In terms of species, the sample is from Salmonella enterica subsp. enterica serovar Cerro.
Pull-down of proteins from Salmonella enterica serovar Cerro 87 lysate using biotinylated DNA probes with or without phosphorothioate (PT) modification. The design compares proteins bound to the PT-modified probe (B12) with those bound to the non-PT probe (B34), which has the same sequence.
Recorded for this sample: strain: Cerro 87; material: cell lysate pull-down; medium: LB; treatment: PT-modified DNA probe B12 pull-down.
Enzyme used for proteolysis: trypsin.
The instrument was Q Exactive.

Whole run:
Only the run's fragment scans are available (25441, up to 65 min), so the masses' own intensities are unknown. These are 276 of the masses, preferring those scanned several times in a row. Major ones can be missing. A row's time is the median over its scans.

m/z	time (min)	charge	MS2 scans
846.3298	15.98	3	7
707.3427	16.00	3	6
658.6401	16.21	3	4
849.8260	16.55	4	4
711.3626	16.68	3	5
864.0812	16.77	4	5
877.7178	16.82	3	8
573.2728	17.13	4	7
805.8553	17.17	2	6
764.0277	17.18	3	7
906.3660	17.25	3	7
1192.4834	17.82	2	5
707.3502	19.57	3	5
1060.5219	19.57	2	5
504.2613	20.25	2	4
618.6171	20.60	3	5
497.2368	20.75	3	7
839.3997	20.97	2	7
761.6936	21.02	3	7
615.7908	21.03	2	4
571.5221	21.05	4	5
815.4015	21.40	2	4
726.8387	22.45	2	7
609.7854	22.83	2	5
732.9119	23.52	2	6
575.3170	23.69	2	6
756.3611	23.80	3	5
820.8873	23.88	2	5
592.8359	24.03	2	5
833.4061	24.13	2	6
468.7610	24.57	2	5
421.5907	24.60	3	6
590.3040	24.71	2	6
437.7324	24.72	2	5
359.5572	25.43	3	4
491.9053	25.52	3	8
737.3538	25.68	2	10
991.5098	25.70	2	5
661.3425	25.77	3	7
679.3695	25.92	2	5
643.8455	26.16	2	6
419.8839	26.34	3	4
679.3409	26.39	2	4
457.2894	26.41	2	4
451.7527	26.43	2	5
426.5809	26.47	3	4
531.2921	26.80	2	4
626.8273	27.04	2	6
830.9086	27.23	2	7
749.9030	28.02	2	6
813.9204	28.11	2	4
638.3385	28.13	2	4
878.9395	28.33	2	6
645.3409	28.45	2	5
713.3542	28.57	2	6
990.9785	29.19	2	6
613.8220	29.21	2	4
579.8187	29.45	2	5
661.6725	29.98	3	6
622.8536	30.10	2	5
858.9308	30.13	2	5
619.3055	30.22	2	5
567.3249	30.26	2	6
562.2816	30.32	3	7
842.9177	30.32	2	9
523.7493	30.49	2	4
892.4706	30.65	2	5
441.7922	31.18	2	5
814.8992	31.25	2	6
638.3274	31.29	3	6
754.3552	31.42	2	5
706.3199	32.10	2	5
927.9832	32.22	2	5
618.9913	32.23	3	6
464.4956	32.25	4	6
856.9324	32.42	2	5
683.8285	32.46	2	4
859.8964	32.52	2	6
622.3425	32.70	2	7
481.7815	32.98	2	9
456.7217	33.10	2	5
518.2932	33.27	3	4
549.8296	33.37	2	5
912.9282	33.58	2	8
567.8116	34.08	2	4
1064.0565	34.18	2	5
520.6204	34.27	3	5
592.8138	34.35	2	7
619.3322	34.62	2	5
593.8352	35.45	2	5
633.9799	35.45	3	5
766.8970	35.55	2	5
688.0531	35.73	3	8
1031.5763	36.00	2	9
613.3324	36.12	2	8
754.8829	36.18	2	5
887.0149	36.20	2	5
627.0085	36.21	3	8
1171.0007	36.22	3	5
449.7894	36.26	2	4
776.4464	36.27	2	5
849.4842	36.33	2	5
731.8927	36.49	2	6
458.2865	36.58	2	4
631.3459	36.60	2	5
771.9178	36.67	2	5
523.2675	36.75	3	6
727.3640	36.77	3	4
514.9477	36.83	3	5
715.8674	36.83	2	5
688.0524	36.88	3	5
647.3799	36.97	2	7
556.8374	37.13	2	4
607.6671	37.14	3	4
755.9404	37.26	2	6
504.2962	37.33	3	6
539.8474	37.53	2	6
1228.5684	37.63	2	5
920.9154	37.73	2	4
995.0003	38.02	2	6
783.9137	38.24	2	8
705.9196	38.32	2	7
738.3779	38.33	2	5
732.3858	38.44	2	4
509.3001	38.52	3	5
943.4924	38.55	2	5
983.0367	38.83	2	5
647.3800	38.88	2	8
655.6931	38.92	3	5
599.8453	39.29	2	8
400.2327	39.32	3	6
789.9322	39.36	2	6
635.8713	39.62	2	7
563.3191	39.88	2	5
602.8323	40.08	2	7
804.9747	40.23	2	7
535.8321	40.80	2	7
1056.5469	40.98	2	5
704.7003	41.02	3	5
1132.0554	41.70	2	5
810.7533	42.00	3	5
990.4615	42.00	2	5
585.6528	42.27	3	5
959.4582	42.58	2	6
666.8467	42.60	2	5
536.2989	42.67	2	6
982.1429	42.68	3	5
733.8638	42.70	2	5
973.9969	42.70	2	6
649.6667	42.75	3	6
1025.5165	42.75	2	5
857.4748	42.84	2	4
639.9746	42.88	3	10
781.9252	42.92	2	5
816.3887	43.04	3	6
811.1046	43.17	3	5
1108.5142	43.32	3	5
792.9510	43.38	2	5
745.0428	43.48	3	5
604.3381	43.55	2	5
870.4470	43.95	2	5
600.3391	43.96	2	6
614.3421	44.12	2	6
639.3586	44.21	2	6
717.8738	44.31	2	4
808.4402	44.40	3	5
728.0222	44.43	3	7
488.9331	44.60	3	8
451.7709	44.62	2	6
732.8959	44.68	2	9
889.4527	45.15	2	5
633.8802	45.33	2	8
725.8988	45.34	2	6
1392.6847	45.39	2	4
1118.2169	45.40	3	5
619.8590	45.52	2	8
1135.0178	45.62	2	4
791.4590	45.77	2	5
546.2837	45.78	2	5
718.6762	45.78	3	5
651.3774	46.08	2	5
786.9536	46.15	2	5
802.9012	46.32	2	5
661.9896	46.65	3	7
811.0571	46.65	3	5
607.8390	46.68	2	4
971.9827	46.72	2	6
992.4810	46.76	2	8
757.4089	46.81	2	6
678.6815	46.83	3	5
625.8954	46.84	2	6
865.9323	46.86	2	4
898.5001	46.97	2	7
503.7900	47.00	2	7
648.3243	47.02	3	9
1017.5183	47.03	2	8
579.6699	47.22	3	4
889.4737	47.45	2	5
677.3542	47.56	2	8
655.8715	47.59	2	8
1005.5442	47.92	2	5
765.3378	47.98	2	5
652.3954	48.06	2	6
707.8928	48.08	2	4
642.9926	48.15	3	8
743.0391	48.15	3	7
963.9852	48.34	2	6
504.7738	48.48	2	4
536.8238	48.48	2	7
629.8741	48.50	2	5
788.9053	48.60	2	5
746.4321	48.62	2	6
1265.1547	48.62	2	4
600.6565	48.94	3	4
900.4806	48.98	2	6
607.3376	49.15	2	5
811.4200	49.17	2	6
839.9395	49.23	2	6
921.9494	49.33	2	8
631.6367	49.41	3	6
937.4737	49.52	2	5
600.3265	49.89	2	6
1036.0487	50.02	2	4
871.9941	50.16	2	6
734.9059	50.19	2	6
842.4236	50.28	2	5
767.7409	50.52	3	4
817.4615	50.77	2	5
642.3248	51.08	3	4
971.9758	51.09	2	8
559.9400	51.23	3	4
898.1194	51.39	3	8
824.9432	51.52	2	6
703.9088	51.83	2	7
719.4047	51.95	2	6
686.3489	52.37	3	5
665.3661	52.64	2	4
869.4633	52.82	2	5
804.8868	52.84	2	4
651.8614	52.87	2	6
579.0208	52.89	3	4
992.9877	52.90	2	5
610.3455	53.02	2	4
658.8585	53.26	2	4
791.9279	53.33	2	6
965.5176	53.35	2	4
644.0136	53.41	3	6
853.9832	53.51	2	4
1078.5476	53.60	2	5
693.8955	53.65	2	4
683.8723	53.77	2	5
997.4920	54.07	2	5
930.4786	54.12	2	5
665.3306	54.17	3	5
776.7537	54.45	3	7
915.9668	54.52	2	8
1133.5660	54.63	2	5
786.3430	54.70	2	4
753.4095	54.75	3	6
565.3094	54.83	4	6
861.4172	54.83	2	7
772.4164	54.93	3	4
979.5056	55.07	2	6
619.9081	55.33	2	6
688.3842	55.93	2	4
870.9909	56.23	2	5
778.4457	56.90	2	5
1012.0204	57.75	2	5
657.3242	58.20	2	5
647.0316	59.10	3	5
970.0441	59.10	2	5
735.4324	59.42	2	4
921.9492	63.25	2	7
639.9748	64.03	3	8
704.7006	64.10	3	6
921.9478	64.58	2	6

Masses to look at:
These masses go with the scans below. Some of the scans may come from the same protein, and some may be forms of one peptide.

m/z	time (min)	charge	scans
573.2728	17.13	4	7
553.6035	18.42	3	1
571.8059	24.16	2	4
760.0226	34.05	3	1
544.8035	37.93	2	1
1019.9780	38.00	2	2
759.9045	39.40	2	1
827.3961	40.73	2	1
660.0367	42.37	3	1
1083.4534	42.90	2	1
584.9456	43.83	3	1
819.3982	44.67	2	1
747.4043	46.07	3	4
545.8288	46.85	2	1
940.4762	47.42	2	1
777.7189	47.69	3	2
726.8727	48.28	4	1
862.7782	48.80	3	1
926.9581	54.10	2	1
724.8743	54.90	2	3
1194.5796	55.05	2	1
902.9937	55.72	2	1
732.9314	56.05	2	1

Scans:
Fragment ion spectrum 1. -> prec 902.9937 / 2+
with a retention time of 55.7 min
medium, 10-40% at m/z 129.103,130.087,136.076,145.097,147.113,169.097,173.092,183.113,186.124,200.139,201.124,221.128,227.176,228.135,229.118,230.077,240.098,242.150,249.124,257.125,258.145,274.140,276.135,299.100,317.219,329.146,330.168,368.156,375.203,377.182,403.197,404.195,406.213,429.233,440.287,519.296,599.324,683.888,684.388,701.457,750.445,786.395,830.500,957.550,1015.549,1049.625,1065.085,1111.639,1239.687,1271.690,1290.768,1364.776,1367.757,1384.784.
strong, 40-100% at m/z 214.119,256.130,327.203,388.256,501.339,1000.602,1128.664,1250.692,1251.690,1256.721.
Peptide: TATFQQQVAESILAGIK
Confidence: 99%
Protein: N-acetylmuramoyl-L-alanine amidase AmiC (amiC, A0A2T9QBU9)
Peaks accounted for:
129.10: y1-18
130.09: y1-17
145.10: a2
147.11: y1
173.09: b2
242.15: internal-LAG
256.13: b3-18
274.14: b3
317.22: y3
330.17: internal-ESI
377.18: internal-TFQ
388.26: y4
403.20: b4-18
404.20: internal-FQQ
501.34: y5
683.89: y13-18^2+
684.39: y13-17^2+
701.46: y7
830.50: y8
1000.60: y10
1111.64: y11-17
1128.66: y11
1239.69: y12-17
1256.72: y12
1367.76: y13-17
1384.78: y13

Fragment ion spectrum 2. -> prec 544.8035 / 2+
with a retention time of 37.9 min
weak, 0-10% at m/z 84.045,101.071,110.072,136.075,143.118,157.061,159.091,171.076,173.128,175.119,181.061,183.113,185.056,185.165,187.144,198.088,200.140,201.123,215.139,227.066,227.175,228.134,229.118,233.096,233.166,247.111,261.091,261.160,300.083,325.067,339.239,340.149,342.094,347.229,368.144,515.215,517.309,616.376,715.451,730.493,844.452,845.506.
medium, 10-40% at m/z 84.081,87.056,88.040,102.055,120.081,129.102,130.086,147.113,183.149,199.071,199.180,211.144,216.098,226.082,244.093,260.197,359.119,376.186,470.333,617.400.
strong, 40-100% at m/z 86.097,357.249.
Peptide: NEDIFIPLK
Confidence: 99%
Protein: N-acetylmuramoyl-L-alanine amidase AmiC (amiC, A0A2T9QBU9)
Peaks accounted for:
84.05: immonium E-18
84.08: immonium K-17
86.10: immonium L/I
87.06: a1
88.04: immonium D
102.06: immonium E
120.08: immonium F
129.10: y1-18
130.09: y1-17
147.11: y1
183.15: internal-IP-28
201.12: internal-DI-28
211.14: internal-IP
216.10: a2
226.08: b2-18
227.07: b2-17
229.12: internal-DI
233.17: internal-IF-28
244.09: b2
260.20: y2
261.16: internal-IF
339.24: y3-18
342.09: b3-17
357.25: y3
359.12: b3
376.19: internal-DIF
470.33: y4
617.40: y5
845.51: y7

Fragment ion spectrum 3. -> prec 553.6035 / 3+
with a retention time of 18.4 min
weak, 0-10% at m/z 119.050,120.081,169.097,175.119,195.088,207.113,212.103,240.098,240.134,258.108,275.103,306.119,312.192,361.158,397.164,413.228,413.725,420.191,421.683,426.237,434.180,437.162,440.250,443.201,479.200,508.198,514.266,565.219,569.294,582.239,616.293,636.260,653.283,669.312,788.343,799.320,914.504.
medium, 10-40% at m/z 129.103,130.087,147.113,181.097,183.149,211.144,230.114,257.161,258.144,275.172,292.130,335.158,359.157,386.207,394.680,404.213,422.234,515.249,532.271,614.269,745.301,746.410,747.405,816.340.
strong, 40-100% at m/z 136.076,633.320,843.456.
Peptide: YQQHGMAPLTQEQK
Confidence: 99%
Protein: Cell division protein FtsZ (ftsZ, A0A2T9Q7Z1)
Peaks accounted for:
129.10: y1-18
130.09: y1-17
136.08: immonium Y
147.11: y1
169.10: internal-AP
183.15: internal-PL-28
195.09: internal-HG
211.14: internal-PL
212.10: internal-TQ-18
230.11: internal-TQ
240.10: internal-QE-18
257.16: y2-18
258.11: internal-QE
258.14: y2-17
275.10: b2-17
275.17: y2
292.13: b2
312.19: internal-PLT
359.16: internal-TQE
386.21: y3-18
397.16: internal-HGMA
404.21: y3
413.23: y7-18^2+
413.73: y7-17^2+
420.19: b3
422.23: y7^2+
440.25: internal-PLTQ
514.27: y4-18
515.25: y4-17
532.27: y4
569.29: internal-PLTQE
614.27: b5
616.29: y5-17
633.32: y5
745.30: b6
746.41: y6
799.32: b7-17
816.34: b7
843.46: y7
914.50: y8

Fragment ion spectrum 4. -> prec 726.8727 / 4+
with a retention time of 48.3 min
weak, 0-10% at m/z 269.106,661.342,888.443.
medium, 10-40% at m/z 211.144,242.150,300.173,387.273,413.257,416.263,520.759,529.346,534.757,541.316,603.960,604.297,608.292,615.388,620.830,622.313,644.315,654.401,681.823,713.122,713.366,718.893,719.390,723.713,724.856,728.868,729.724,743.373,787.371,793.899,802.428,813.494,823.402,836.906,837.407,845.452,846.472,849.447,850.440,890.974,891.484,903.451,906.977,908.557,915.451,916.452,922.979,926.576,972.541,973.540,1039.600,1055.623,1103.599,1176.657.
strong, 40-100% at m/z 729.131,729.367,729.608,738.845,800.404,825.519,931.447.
Peptide: unknown

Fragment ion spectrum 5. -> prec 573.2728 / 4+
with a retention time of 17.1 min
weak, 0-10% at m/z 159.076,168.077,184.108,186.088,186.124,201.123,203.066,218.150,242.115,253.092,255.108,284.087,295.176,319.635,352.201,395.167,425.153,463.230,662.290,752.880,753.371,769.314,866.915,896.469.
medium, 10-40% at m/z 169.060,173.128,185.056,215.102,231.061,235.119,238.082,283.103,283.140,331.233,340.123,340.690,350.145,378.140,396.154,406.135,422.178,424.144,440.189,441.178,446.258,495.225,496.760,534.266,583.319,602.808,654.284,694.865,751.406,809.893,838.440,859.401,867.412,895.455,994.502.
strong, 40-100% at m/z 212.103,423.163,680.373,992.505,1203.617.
Peptide: no reliable match

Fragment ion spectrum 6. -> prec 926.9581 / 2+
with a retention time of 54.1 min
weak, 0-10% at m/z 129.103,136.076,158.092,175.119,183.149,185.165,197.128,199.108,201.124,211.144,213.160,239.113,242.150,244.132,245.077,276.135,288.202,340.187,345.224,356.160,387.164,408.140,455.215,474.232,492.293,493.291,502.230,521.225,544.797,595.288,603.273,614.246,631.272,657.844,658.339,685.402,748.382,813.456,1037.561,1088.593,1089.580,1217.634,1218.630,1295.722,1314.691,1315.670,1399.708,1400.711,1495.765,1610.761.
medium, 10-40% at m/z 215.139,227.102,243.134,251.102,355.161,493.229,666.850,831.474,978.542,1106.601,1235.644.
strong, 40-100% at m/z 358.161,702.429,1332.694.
Peptide: LEDYPEQFEPLFGLR
Confidence: 99%
Protein: YecA family protein (A6E75_18915, A0A2T9Q4D8)
Peaks accounted for:
136.08: immonium Y
158.09: y1-17
175.12: y1
183.15: internal-PL-28
199.11: internal-PE-28
211.14: internal-PL
215.14: a2
227.10: internal-PE
243.13: b2
245.08: internal-ED
276.14: internal-QF
288.20: y2
340.19: internal-EPL
345.22: y3
355.16: internal-PEQ
358.16: b3
408.14: internal-EDY
492.29: y4
493.23: a4
502.23: internal-PEQF
521.23: b4
544.80: y9-18^2+
631.27: internal-PEQFE
657.84: y11-18^2+
658.34: y11-17^2+
666.85: y11^2+
685.40: y6-17
702.43: y6
748.38: y12^2+
813.46: y7-18
831.47: y7
978.54: y8
1088.59: y9-18
1089.58: y9-17
1106.60: y9
1217.63: y10-18
1218.63: y10-18 13C
1235.64: y10
1314.69: y11-18
1315.67: y11-17
1332.69: y11
1495.77: y12

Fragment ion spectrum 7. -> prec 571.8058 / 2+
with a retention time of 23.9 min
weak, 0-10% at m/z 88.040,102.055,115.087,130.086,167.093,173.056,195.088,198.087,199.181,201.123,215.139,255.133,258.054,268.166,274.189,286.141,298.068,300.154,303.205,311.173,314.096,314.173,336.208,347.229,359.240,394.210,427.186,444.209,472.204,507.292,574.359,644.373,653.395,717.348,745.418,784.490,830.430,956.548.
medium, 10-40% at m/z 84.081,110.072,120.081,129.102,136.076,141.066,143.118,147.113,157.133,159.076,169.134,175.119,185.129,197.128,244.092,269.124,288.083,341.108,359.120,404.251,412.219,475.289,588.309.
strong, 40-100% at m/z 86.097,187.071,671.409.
Peptide: no confident match

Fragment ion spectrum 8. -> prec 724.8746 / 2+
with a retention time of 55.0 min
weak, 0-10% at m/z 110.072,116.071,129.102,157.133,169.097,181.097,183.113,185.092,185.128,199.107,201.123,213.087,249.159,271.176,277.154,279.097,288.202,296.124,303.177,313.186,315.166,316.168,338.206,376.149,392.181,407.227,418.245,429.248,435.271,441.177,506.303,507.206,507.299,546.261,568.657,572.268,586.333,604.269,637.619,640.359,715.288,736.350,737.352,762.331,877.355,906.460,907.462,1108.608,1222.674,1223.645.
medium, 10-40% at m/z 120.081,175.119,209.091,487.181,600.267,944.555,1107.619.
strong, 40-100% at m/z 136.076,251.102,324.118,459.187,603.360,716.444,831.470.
Peptide: EPDYLDIPAFLR
Confidence: 99%
Protein: Cell division protein FtsZ (ftsZ, A0A2T9Q7Z1)
Peaks accounted for:
120.08: immonium F
136.08: immonium Y
169.10: internal-PA
175.12: y1
185.09: internal-PD-28
199.11: a2
209.09: b2-18
213.09: internal-PD
249.16: internal-YL-28
251.10: internal-DY-28
271.18: y2-17
277.15: internal-YL
279.10: internal-DY
288.20: y2
324.12: b3-18
376.15: internal-PDY
392.18: internal-DYL
418.25: y3-17
429.25: internal-IPAF
435.27: y3
487.18: b4-18
506.30: y4
507.21: internal-DYLD
586.33: y5-17
600.27: b5-18
603.36: y5
715.29: b6-18
716.44: y6
831.47: y7
944.56: y8
1107.62: y9

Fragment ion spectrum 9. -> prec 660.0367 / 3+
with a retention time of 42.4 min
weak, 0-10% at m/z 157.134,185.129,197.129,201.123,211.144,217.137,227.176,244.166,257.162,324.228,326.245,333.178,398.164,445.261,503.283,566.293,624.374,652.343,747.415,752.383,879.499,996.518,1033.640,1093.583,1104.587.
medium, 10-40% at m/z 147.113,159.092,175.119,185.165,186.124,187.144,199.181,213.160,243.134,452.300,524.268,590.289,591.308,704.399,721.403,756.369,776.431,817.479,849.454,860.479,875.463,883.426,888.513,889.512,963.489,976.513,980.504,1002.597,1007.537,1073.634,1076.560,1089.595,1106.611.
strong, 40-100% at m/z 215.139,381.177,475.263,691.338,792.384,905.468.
Peptide: unknown

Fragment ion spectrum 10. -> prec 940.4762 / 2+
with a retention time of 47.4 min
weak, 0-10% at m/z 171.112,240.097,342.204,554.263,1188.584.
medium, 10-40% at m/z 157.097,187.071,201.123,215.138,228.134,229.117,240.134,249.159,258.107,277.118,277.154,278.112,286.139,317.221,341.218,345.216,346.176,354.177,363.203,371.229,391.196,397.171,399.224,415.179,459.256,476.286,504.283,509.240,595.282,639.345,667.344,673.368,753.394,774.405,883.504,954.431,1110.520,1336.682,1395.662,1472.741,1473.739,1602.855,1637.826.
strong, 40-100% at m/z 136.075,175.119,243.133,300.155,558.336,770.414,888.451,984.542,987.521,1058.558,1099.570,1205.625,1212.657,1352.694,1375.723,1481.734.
Peptide: IEGVEFFAVNTDAQALR
Confidence: 90%
Protein: Cell division protein FtsZ (ftsZ, A0A2T9Q7Z1)
Peaks accounted for:
157.10: internal-GV
171.11: internal-AV
175.12: y1
187.07: internal-EG
201.12: internal-VE-28
215.14: a2
229.12: internal-VE
243.13: b2
277.12: internal-EF
286.14: internal-EGV
300.16: b3
371.23: a4
399.22: b4
415.18: internal-EGVE
558.34: y5
673.37: y6
774.41: y7
888.45: y8
987.52: y9
1058.56: y10
1205.63: y11
1352.69: y12
1481.73: y13
1637.83: y15

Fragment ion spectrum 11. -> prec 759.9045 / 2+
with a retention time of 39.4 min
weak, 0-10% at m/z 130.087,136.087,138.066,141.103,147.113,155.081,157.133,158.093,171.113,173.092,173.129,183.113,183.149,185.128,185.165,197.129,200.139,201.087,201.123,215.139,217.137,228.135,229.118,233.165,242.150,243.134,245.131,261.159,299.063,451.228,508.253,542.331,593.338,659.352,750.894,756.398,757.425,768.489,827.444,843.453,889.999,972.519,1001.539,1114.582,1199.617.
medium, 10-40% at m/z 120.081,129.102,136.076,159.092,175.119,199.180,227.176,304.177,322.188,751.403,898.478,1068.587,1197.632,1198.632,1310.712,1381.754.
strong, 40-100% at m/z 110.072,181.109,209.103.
Peptide: HALEGIAAYYAALR
Confidence: 99%
Protein: Pyruvate dehydrogenase complex repressor (pdhR, P0CL10)
Peaks accounted for:
110.07: immonium H
136.08: immonium Y
157.13: internal-AL-28
158.09: y1-17
171.11: internal-GI
175.12: y1
181.11: a2
185.13: internal-AL
209.10: b2
215.14: internal-LE-28
242.15: internal-GIA
243.13: internal-LE
304.18: b3-18
322.19: b3
451.23: b4
508.25: b5
593.34: y5
750.89: precursor-18^2+
751.40: precursor-17^2+
756.40: y6
827.44: y7
898.48: y8
1068.59: y10
1197.63: y11
1198.63: y11 13C
1310.71: y12
1381.75: y13

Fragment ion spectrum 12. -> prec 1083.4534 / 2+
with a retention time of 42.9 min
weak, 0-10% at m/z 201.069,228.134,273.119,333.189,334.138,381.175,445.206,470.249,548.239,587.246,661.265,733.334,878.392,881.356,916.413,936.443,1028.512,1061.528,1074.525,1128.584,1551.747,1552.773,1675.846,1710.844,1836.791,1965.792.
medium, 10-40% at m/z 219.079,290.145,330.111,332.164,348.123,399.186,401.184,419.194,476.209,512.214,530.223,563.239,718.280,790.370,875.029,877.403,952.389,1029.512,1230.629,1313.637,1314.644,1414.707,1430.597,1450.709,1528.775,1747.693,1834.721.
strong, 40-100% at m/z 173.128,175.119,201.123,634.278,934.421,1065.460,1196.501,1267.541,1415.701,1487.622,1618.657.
Peptide: TVMSEMGYAMMGSGVASGEDR
Confidence: 99%
Protein: Cell division protein FtsZ (ftsZ, A0A2T9Q7Z1)
Peaks accounted for:
173.13: a2
175.12: y1
201.07: internal-MS-18
201.12: b2
219.08: internal-MS
228.13: internal-GVA
273.12: y2-17
290.15: y2
330.11: internal-MSE-18
332.16: b3
348.12: internal-MSE
401.18: b4-18
419.19: b4
476.21: y4
530.22: b5-18
548.24: b5
563.24: y5
634.28: y6
661.27: b6-18
718.28: b7-18
790.37: y8
877.40: y9
881.36: b8-18
916.41: y10-18
934.42: y10
952.39: b9-18
1065.46: y11
1196.50: y12
1267.54: y13
1430.60: y14
1487.62: y15
1618.66: y16
1747.69: b18
1834.72: y18
1965.79: y19

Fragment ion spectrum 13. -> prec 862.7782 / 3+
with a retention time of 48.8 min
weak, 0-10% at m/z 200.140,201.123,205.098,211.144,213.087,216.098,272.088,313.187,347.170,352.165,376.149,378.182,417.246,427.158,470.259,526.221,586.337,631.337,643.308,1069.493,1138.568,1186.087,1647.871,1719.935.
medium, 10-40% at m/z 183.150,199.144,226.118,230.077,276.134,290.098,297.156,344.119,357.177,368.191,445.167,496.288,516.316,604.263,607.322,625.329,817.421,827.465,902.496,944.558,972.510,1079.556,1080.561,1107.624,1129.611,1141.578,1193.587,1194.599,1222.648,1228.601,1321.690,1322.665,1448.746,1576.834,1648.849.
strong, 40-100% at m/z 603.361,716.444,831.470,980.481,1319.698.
Relative to scan 8, the neutral mass is about 1137.58 Da heavier. The peaks in common include scan 8's y5, y6, y7, y8 and y9.
Peptide: VVNDNTPQAAKEPDYLDIPAFLR
Confidence: 99%
Protein: Cell division protein FtsZ (ftsZ, A0A2T9Q7Z1)
Peaks accounted for:
183.15: internal-IP-28
199.14: b2
200.14: internal-AK
211.14: internal-IP
213.09: internal-PD
216.10: internal-NT
226.12: internal-PQ
230.08: internal-ND
297.16: internal-PQA
313.19: b3
344.12: internal-NDN
368.19: internal-PQAA
376.15: internal-PDY
445.17: internal-NDNT
496.29: internal-PQAAK
586.34: y5-17
603.36: y5
604.26: internal-PDYLD
625.33: internal-PQAAKE
643.31: b6
716.44: y6
831.47: y7
944.56: y8
972.51: y17^2+
1107.62: y9
1186.09: y21-17^2+
1194.60: y21^2+
1222.65: y10
1319.70: y11
1448.75: y12
1576.83: y13
1647.87: y14

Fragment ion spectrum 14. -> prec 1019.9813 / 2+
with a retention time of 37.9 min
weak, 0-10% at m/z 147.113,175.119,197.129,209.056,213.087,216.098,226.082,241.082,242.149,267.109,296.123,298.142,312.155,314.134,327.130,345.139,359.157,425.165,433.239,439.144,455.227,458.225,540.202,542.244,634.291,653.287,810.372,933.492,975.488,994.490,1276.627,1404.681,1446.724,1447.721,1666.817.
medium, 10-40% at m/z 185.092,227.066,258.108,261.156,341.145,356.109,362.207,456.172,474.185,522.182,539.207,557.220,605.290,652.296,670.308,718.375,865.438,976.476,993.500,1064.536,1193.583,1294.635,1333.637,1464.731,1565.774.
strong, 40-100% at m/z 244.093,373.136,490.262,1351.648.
Peptide: no peptide assigned

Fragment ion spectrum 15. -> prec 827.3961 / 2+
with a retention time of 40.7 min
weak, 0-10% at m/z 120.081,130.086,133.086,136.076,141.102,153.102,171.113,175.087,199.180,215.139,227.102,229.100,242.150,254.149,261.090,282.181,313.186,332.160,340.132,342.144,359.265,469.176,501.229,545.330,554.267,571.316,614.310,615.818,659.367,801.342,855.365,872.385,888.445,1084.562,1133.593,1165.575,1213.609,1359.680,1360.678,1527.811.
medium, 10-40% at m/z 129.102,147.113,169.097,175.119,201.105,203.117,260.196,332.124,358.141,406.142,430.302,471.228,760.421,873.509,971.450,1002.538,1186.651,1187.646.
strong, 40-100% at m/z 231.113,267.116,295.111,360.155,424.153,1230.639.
Peptide: M(+15.99)FEPMELTNDAVIK
Confidence: 99%
Protein: Cell division protein FtsZ (ftsZ, A0A2T9Q7Z1)
Peaks accounted for:
120.08: immonium F
129.10: y1-18
130.09: y1-17
147.11: y1
171.11: internal-AV
201.11: internal-PM-28
215.14: internal-LT
227.10: internal-EP
229.10: internal-PM
231.11: b2-64
260.20: y2
261.09: internal-ME
267.12: a2
295.11: b2
340.13: internal-EPM-18
358.14: internal-EPM
359.27: y3
360.16: b3-64
406.14: b3-18
424.15: b3
430.30: y4
471.23: internal-PMEL
545.33: y5
615.82: y11^2+
659.37: y6
760.42: y7
873.51: y8
1002.54: y9
1133.59: y10
1213.61: y11-17
1230.64: y11
1359.68: y12

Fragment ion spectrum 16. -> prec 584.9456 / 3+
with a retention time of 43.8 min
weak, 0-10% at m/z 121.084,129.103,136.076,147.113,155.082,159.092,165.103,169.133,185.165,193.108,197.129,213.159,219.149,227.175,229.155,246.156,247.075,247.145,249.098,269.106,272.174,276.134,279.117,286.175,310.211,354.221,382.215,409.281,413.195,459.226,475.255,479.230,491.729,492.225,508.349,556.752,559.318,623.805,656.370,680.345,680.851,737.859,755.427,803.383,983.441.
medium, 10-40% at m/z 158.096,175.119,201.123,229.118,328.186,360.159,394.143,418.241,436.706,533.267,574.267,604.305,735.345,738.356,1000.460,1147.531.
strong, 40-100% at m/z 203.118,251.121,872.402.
Peptide: FMDLVFQHMADTAAR
Confidence: 99%
Protein: YecA family protein (A6E75_18915, A0A2T9Q4D8)
Peaks accounted for:
175.12: y1
185.17: internal-LV-28
201.12: internal-DL-28
213.16: internal-LV
219.15: internal-VF-28
229.12: internal-DL
246.16: y2
247.08: internal-MD
247.15: internal-VF
251.12: a2
269.11: internal-HM
276.13: internal-FQ
279.12: b2
328.19: internal-DLV
360.16: internal-MDL
394.14: b3
413.20: internal-FQH
418.24: y4
436.71: y8^2+
459.23: internal-MDLV
475.26: internal-DLVF
491.73: y9-18^2+
492.23: y9-17^2+
533.27: y5
574.27: y10^2+
604.31: y6
623.81: y11^2+
680.35: y12^2+
680.85: y12^2+ 13C
735.35: y7
737.86: y13^2+
738.36: y13^2+ 13C
803.38: y14^2+
872.40: y8
983.44: y9-17
1000.46: y9
1147.53: y10

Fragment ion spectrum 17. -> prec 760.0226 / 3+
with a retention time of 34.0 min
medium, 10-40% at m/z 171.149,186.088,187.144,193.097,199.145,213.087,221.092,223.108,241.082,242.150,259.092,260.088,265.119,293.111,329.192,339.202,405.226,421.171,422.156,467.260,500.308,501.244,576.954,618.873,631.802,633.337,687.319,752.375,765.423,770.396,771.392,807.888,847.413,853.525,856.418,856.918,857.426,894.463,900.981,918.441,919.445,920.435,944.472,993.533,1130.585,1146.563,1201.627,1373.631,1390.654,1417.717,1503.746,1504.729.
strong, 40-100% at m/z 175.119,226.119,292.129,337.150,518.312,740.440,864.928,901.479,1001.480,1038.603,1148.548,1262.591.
Peptide: AGYEEPQLQNFGSSHDIMVR
Confidence: 99%
Protein: Protein-export membrane protein SecF (secF, A0A2T9Q8I6)
Peaks accounted for:
175.12: y1
193.10: internal-GY-28
221.09: internal-GY
226.12: internal-PQ
241.08: internal-EE-18
242.15: internal-QL
259.09: internal-EE
265.12: internal-YE-28
292.13: b3
293.11: internal-YE
339.20: internal-PQL
405.23: y3
421.17: b4
422.16: internal-YEE
467.26: internal-PQLQ
501.24: y9^2+
518.31: y4
631.80: y11^2+
633.34: y5
687.32: y12-17^2+
752.38: y13^2+
770.40: y6
771.39: y6 13C
807.89: y14-17^2+
856.42: y15-17^2+
856.92: y15-17^2+ 13C
857.43: y7
864.93: y15^2+
920.44: y16-18^2+
1001.48: y9
1148.55: y10
1262.59: y11
1373.63: y12-17
1390.65: y12
1503.75: y13

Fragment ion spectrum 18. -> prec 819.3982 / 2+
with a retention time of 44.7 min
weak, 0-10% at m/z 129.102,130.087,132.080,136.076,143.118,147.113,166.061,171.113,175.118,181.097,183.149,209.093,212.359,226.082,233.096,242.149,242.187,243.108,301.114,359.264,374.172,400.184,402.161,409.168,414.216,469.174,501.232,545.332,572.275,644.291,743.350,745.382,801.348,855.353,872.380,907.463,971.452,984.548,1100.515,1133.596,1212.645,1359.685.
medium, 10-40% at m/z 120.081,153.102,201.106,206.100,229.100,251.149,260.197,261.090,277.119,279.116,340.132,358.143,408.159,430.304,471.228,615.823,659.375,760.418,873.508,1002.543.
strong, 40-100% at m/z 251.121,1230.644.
Relative to scan 15, the neutral mass is about 16.00 Da lighter. Shared peaks include scan 15's y6, y7, y8, y9, y10, y11, y11^2+ and y12. Shifted by that mass: scan 15's b2 to 279.12, b3 to 408.16.
Peptide: MFEPMELTNDAVIK
Confidence: 99%
Protein: Cell division protein FtsZ (ftsZ, A0A2T9Q7Z1)
Peaks accounted for:
120.08: immonium F
129.10: y1-18
130.09: y1-17
143.12: internal-AV-28
147.11: y1
171.11: internal-AV
201.11: internal-PM-28
229.10: internal-PM
233.10: internal-ME-28
242.19: y2-18
251.12: a2
260.20: y2
261.09: internal-ME
277.12: internal-FE
279.12: b2
301.11: internal-NDA
340.13: internal-EPM-18
358.14: internal-EPM
359.26: y3
374.17: internal-FEP
400.18: internal-NDAV
402.16: internal-TNDA
408.16: b3
430.30: y4
471.23: internal-PMEL
545.33: y5
572.28: internal-PMELT
615.82: y11^2+
659.38: y6
760.42: y7
873.51: y8
984.55: y9-18
1002.54: y9
1133.60: y10
1212.65: y11-18
1230.64: y11
1359.69: y12

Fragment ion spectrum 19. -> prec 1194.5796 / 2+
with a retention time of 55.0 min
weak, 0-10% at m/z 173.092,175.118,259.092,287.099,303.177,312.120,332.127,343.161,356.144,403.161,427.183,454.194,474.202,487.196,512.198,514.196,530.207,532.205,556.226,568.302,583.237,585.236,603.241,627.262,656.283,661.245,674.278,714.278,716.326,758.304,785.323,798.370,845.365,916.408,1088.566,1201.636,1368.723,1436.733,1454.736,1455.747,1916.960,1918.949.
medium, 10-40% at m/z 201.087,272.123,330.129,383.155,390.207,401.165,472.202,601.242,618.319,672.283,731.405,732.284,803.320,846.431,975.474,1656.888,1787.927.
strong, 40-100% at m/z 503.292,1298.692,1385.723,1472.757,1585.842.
Peptide: AEEAAEMAISSPLLEDIDLSGAR
Confidence: 99%
Protein: Cell division protein FtsZ (ftsZ, A0A2T9Q7Z1)
Peaks accounted for:
173.09: a2
175.12: y1
201.09: b2
259.09: internal-EE
272.12: internal-EAA
303.18: y3
312.12: b3-18
330.13: b3
332.13: internal-AEM
383.16: b4-18
390.21: y4
401.17: b4
403.16: internal-AAEM
454.19: b5-18
472.20: b5
503.29: y5
583.24: b6-18
601.24: b6
618.32: y6
714.28: b7-18
731.41: y7
732.28: b7
803.32: b8
846.43: y8
916.41: b9
975.47: y9
1088.57: y10
1201.64: y11
1298.69: y12
1385.72: y13
1454.74: y14-18
1455.75: y14-18 13C
1472.76: y14
1585.84: y15
1656.89: y16
1787.93: y17
1916.96: y18

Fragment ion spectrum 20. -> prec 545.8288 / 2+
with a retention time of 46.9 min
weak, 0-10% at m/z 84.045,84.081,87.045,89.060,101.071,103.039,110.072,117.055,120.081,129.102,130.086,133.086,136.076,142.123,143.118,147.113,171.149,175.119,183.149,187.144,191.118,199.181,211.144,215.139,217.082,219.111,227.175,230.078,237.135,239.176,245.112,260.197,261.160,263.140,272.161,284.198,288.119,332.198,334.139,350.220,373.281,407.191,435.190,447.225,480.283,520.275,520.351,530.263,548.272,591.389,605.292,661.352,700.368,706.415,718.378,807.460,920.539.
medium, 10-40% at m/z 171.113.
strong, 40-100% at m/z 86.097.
Peptide: LGLTDAFLIK
Confidence: 99%
Protein: Nicotinate-nucleotide pyrophosphorylase [carboxylating] (nadC, P30012)
Peaks accounted for:
84.08: immonium K-17
86.10: immonium L/I
120.08: immonium F
129.10: y1-18
130.09: y1-17
143.12: a2
147.11: y1
171.11: b2
187.14: internal-LT-28
191.12: internal-AF-28
199.18: internal-LI-28
215.14: internal-LT
217.08: internal-TD
219.11: internal-AF
227.18: internal-LI
260.20: y2
261.16: internal-FL
272.16: internal-GLT
284.20: b3
288.12: internal-TDA
332.20: internal-AFL
334.14: internal-DAF
373.28: y3
435.19: internal-TDAF
447.23: internal-DAFL
480.28: y9-18^2+
520.35: y4
591.39: y5
700.37: b7-18
706.42: y6
718.38: b7
807.46: y7
920.54: y8

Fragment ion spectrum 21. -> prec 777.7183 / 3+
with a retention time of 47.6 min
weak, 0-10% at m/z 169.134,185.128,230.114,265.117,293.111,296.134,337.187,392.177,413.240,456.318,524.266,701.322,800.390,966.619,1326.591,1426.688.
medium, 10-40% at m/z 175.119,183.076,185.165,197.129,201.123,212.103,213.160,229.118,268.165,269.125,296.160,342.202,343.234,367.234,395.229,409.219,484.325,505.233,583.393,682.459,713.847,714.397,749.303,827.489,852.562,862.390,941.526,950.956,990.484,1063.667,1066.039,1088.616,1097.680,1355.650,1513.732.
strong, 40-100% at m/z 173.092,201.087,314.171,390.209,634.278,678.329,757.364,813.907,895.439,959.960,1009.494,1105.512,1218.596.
Peptide: unknown

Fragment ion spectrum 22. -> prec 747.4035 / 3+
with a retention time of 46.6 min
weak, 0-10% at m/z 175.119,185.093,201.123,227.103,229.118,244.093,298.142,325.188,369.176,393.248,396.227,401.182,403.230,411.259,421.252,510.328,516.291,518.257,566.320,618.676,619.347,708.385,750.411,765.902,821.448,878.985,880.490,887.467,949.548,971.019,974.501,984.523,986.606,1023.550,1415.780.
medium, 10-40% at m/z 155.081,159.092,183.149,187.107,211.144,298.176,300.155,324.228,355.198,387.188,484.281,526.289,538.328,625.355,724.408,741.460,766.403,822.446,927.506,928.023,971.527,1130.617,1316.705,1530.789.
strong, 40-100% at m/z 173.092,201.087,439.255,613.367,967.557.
Peptide: no peptide assigned

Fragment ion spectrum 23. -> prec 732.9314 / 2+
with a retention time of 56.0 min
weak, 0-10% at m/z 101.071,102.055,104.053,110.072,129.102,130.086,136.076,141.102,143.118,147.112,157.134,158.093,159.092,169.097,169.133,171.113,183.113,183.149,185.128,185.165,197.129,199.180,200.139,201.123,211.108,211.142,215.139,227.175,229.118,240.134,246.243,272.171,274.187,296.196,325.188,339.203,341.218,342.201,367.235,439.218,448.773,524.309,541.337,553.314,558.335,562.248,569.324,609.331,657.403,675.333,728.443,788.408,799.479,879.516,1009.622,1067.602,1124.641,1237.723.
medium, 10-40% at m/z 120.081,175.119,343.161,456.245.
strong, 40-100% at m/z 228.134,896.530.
Peptide: INLDIPAAVAQALR
Confidence: 50%
Could also be: INIDIPAAVAQALR 50%
The sequence fits with Ile and with Leu.
Protein: Nicotinate-nucleotide pyrophosphorylase [carboxylating] (nadC, P30012)
Peaks accounted for (best match):
101.07: immonium Q
141.10: internal-PA-28
143.12: internal-AV-28
157.13: internal-AL-28
158.09: y1-17
169.10: internal-PA
171.11: internal-AV
175.12: y1
183.15: internal-IP-28
185.13: internal-AL
200.14: a2
201.12: internal-LD-28
211.11: b2-17
211.14: internal-IP
228.13: b2
229.12: internal-LD
240.13: internal-PAA
339.20: internal-PAAV
341.22: b3
342.20: internal-LDI
343.16: internal-NLD
439.22: b4-17
448.77: y9^2+
456.25: b4
541.34: a5
558.34: y5
569.32: b5
657.40: y6
728.44: y7
799.48: y8
896.53: y9
1009.62: y10
1124.64: y11
1237.72: y12

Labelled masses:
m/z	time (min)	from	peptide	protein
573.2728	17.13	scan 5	unassigned	-
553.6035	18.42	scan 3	YQQHGMAPLTQEQK	ftsZ
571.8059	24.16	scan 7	unassigned	-
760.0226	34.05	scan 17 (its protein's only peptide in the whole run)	AGYEEPQLQNFGSSHDIMVR	secF (rests on one peptide)
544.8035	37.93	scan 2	NEDIFIPLK	amiC
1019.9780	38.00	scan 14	unassigned	-
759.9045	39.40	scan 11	HALEGIAAYYAALR	pdhR
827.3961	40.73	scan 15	M(+15.99)FEPMELTNDAVIK	ftsZ
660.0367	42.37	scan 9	unassigned	-
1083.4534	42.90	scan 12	TVMSEMGYAMMGSGVASGEDR	ftsZ
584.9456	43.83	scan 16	FMDLVFQHMADTAAR	YecA family protein (A0A2T9Q4D8)
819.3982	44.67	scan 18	MFEPMELTNDAVIK	ftsZ
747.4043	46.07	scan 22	unassigned	-
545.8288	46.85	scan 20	LGLTDAFLIK	nadC
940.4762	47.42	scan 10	IEGVEFFAVNTDAQALR	ftsZ
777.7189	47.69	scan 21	unassigned	-
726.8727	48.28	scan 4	unassigned	-
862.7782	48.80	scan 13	VVNDNTPQAAKEPDYLDIPAFLR	ftsZ
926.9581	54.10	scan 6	LEDYPEQFEPLFGLR	YecA family protein (A0A2T9Q4D8)
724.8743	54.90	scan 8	EPDYLDIPAFLR	ftsZ
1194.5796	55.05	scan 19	AEEAAEMAISSPLLEDIDLSGAR	ftsZ
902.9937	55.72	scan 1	TATFQQQVAESILAGIK	amiC
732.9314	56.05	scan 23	INLDIPAAVAQALR (I or L uncertain)	nadC

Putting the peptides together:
- Scans 1 and 2: 2 peptides of N-acetylmuramoyl-L-alanine amidase AmiC (amiC, A0A2T9QBU9). These scans cover residues 239-247 and 388-404 of its 417 residues.
- Scans 3, 8, 10, 12, 13, 15, 18 and 19: 7 peptides of Cell division protein FtsZ (ftsZ, A0A2T9Q7Z1). These scans cover residues 1-14, 34-50, 215-258, 339-352 and 357-379 of its 383 residues.
- Scans 6 and 16: 2 peptides of YecA family protein (A6E75_18915, A0A2T9Q4D8). These scans cover residues 75-104 of its 221 residues.
- Scans 20 and 23: 2 peptides of Nicotinate-nucleotide pyrophosphorylase [carboxylating] (nadC, P30012). These scans cover residues 19-32 and 177-186 of its 297 residues.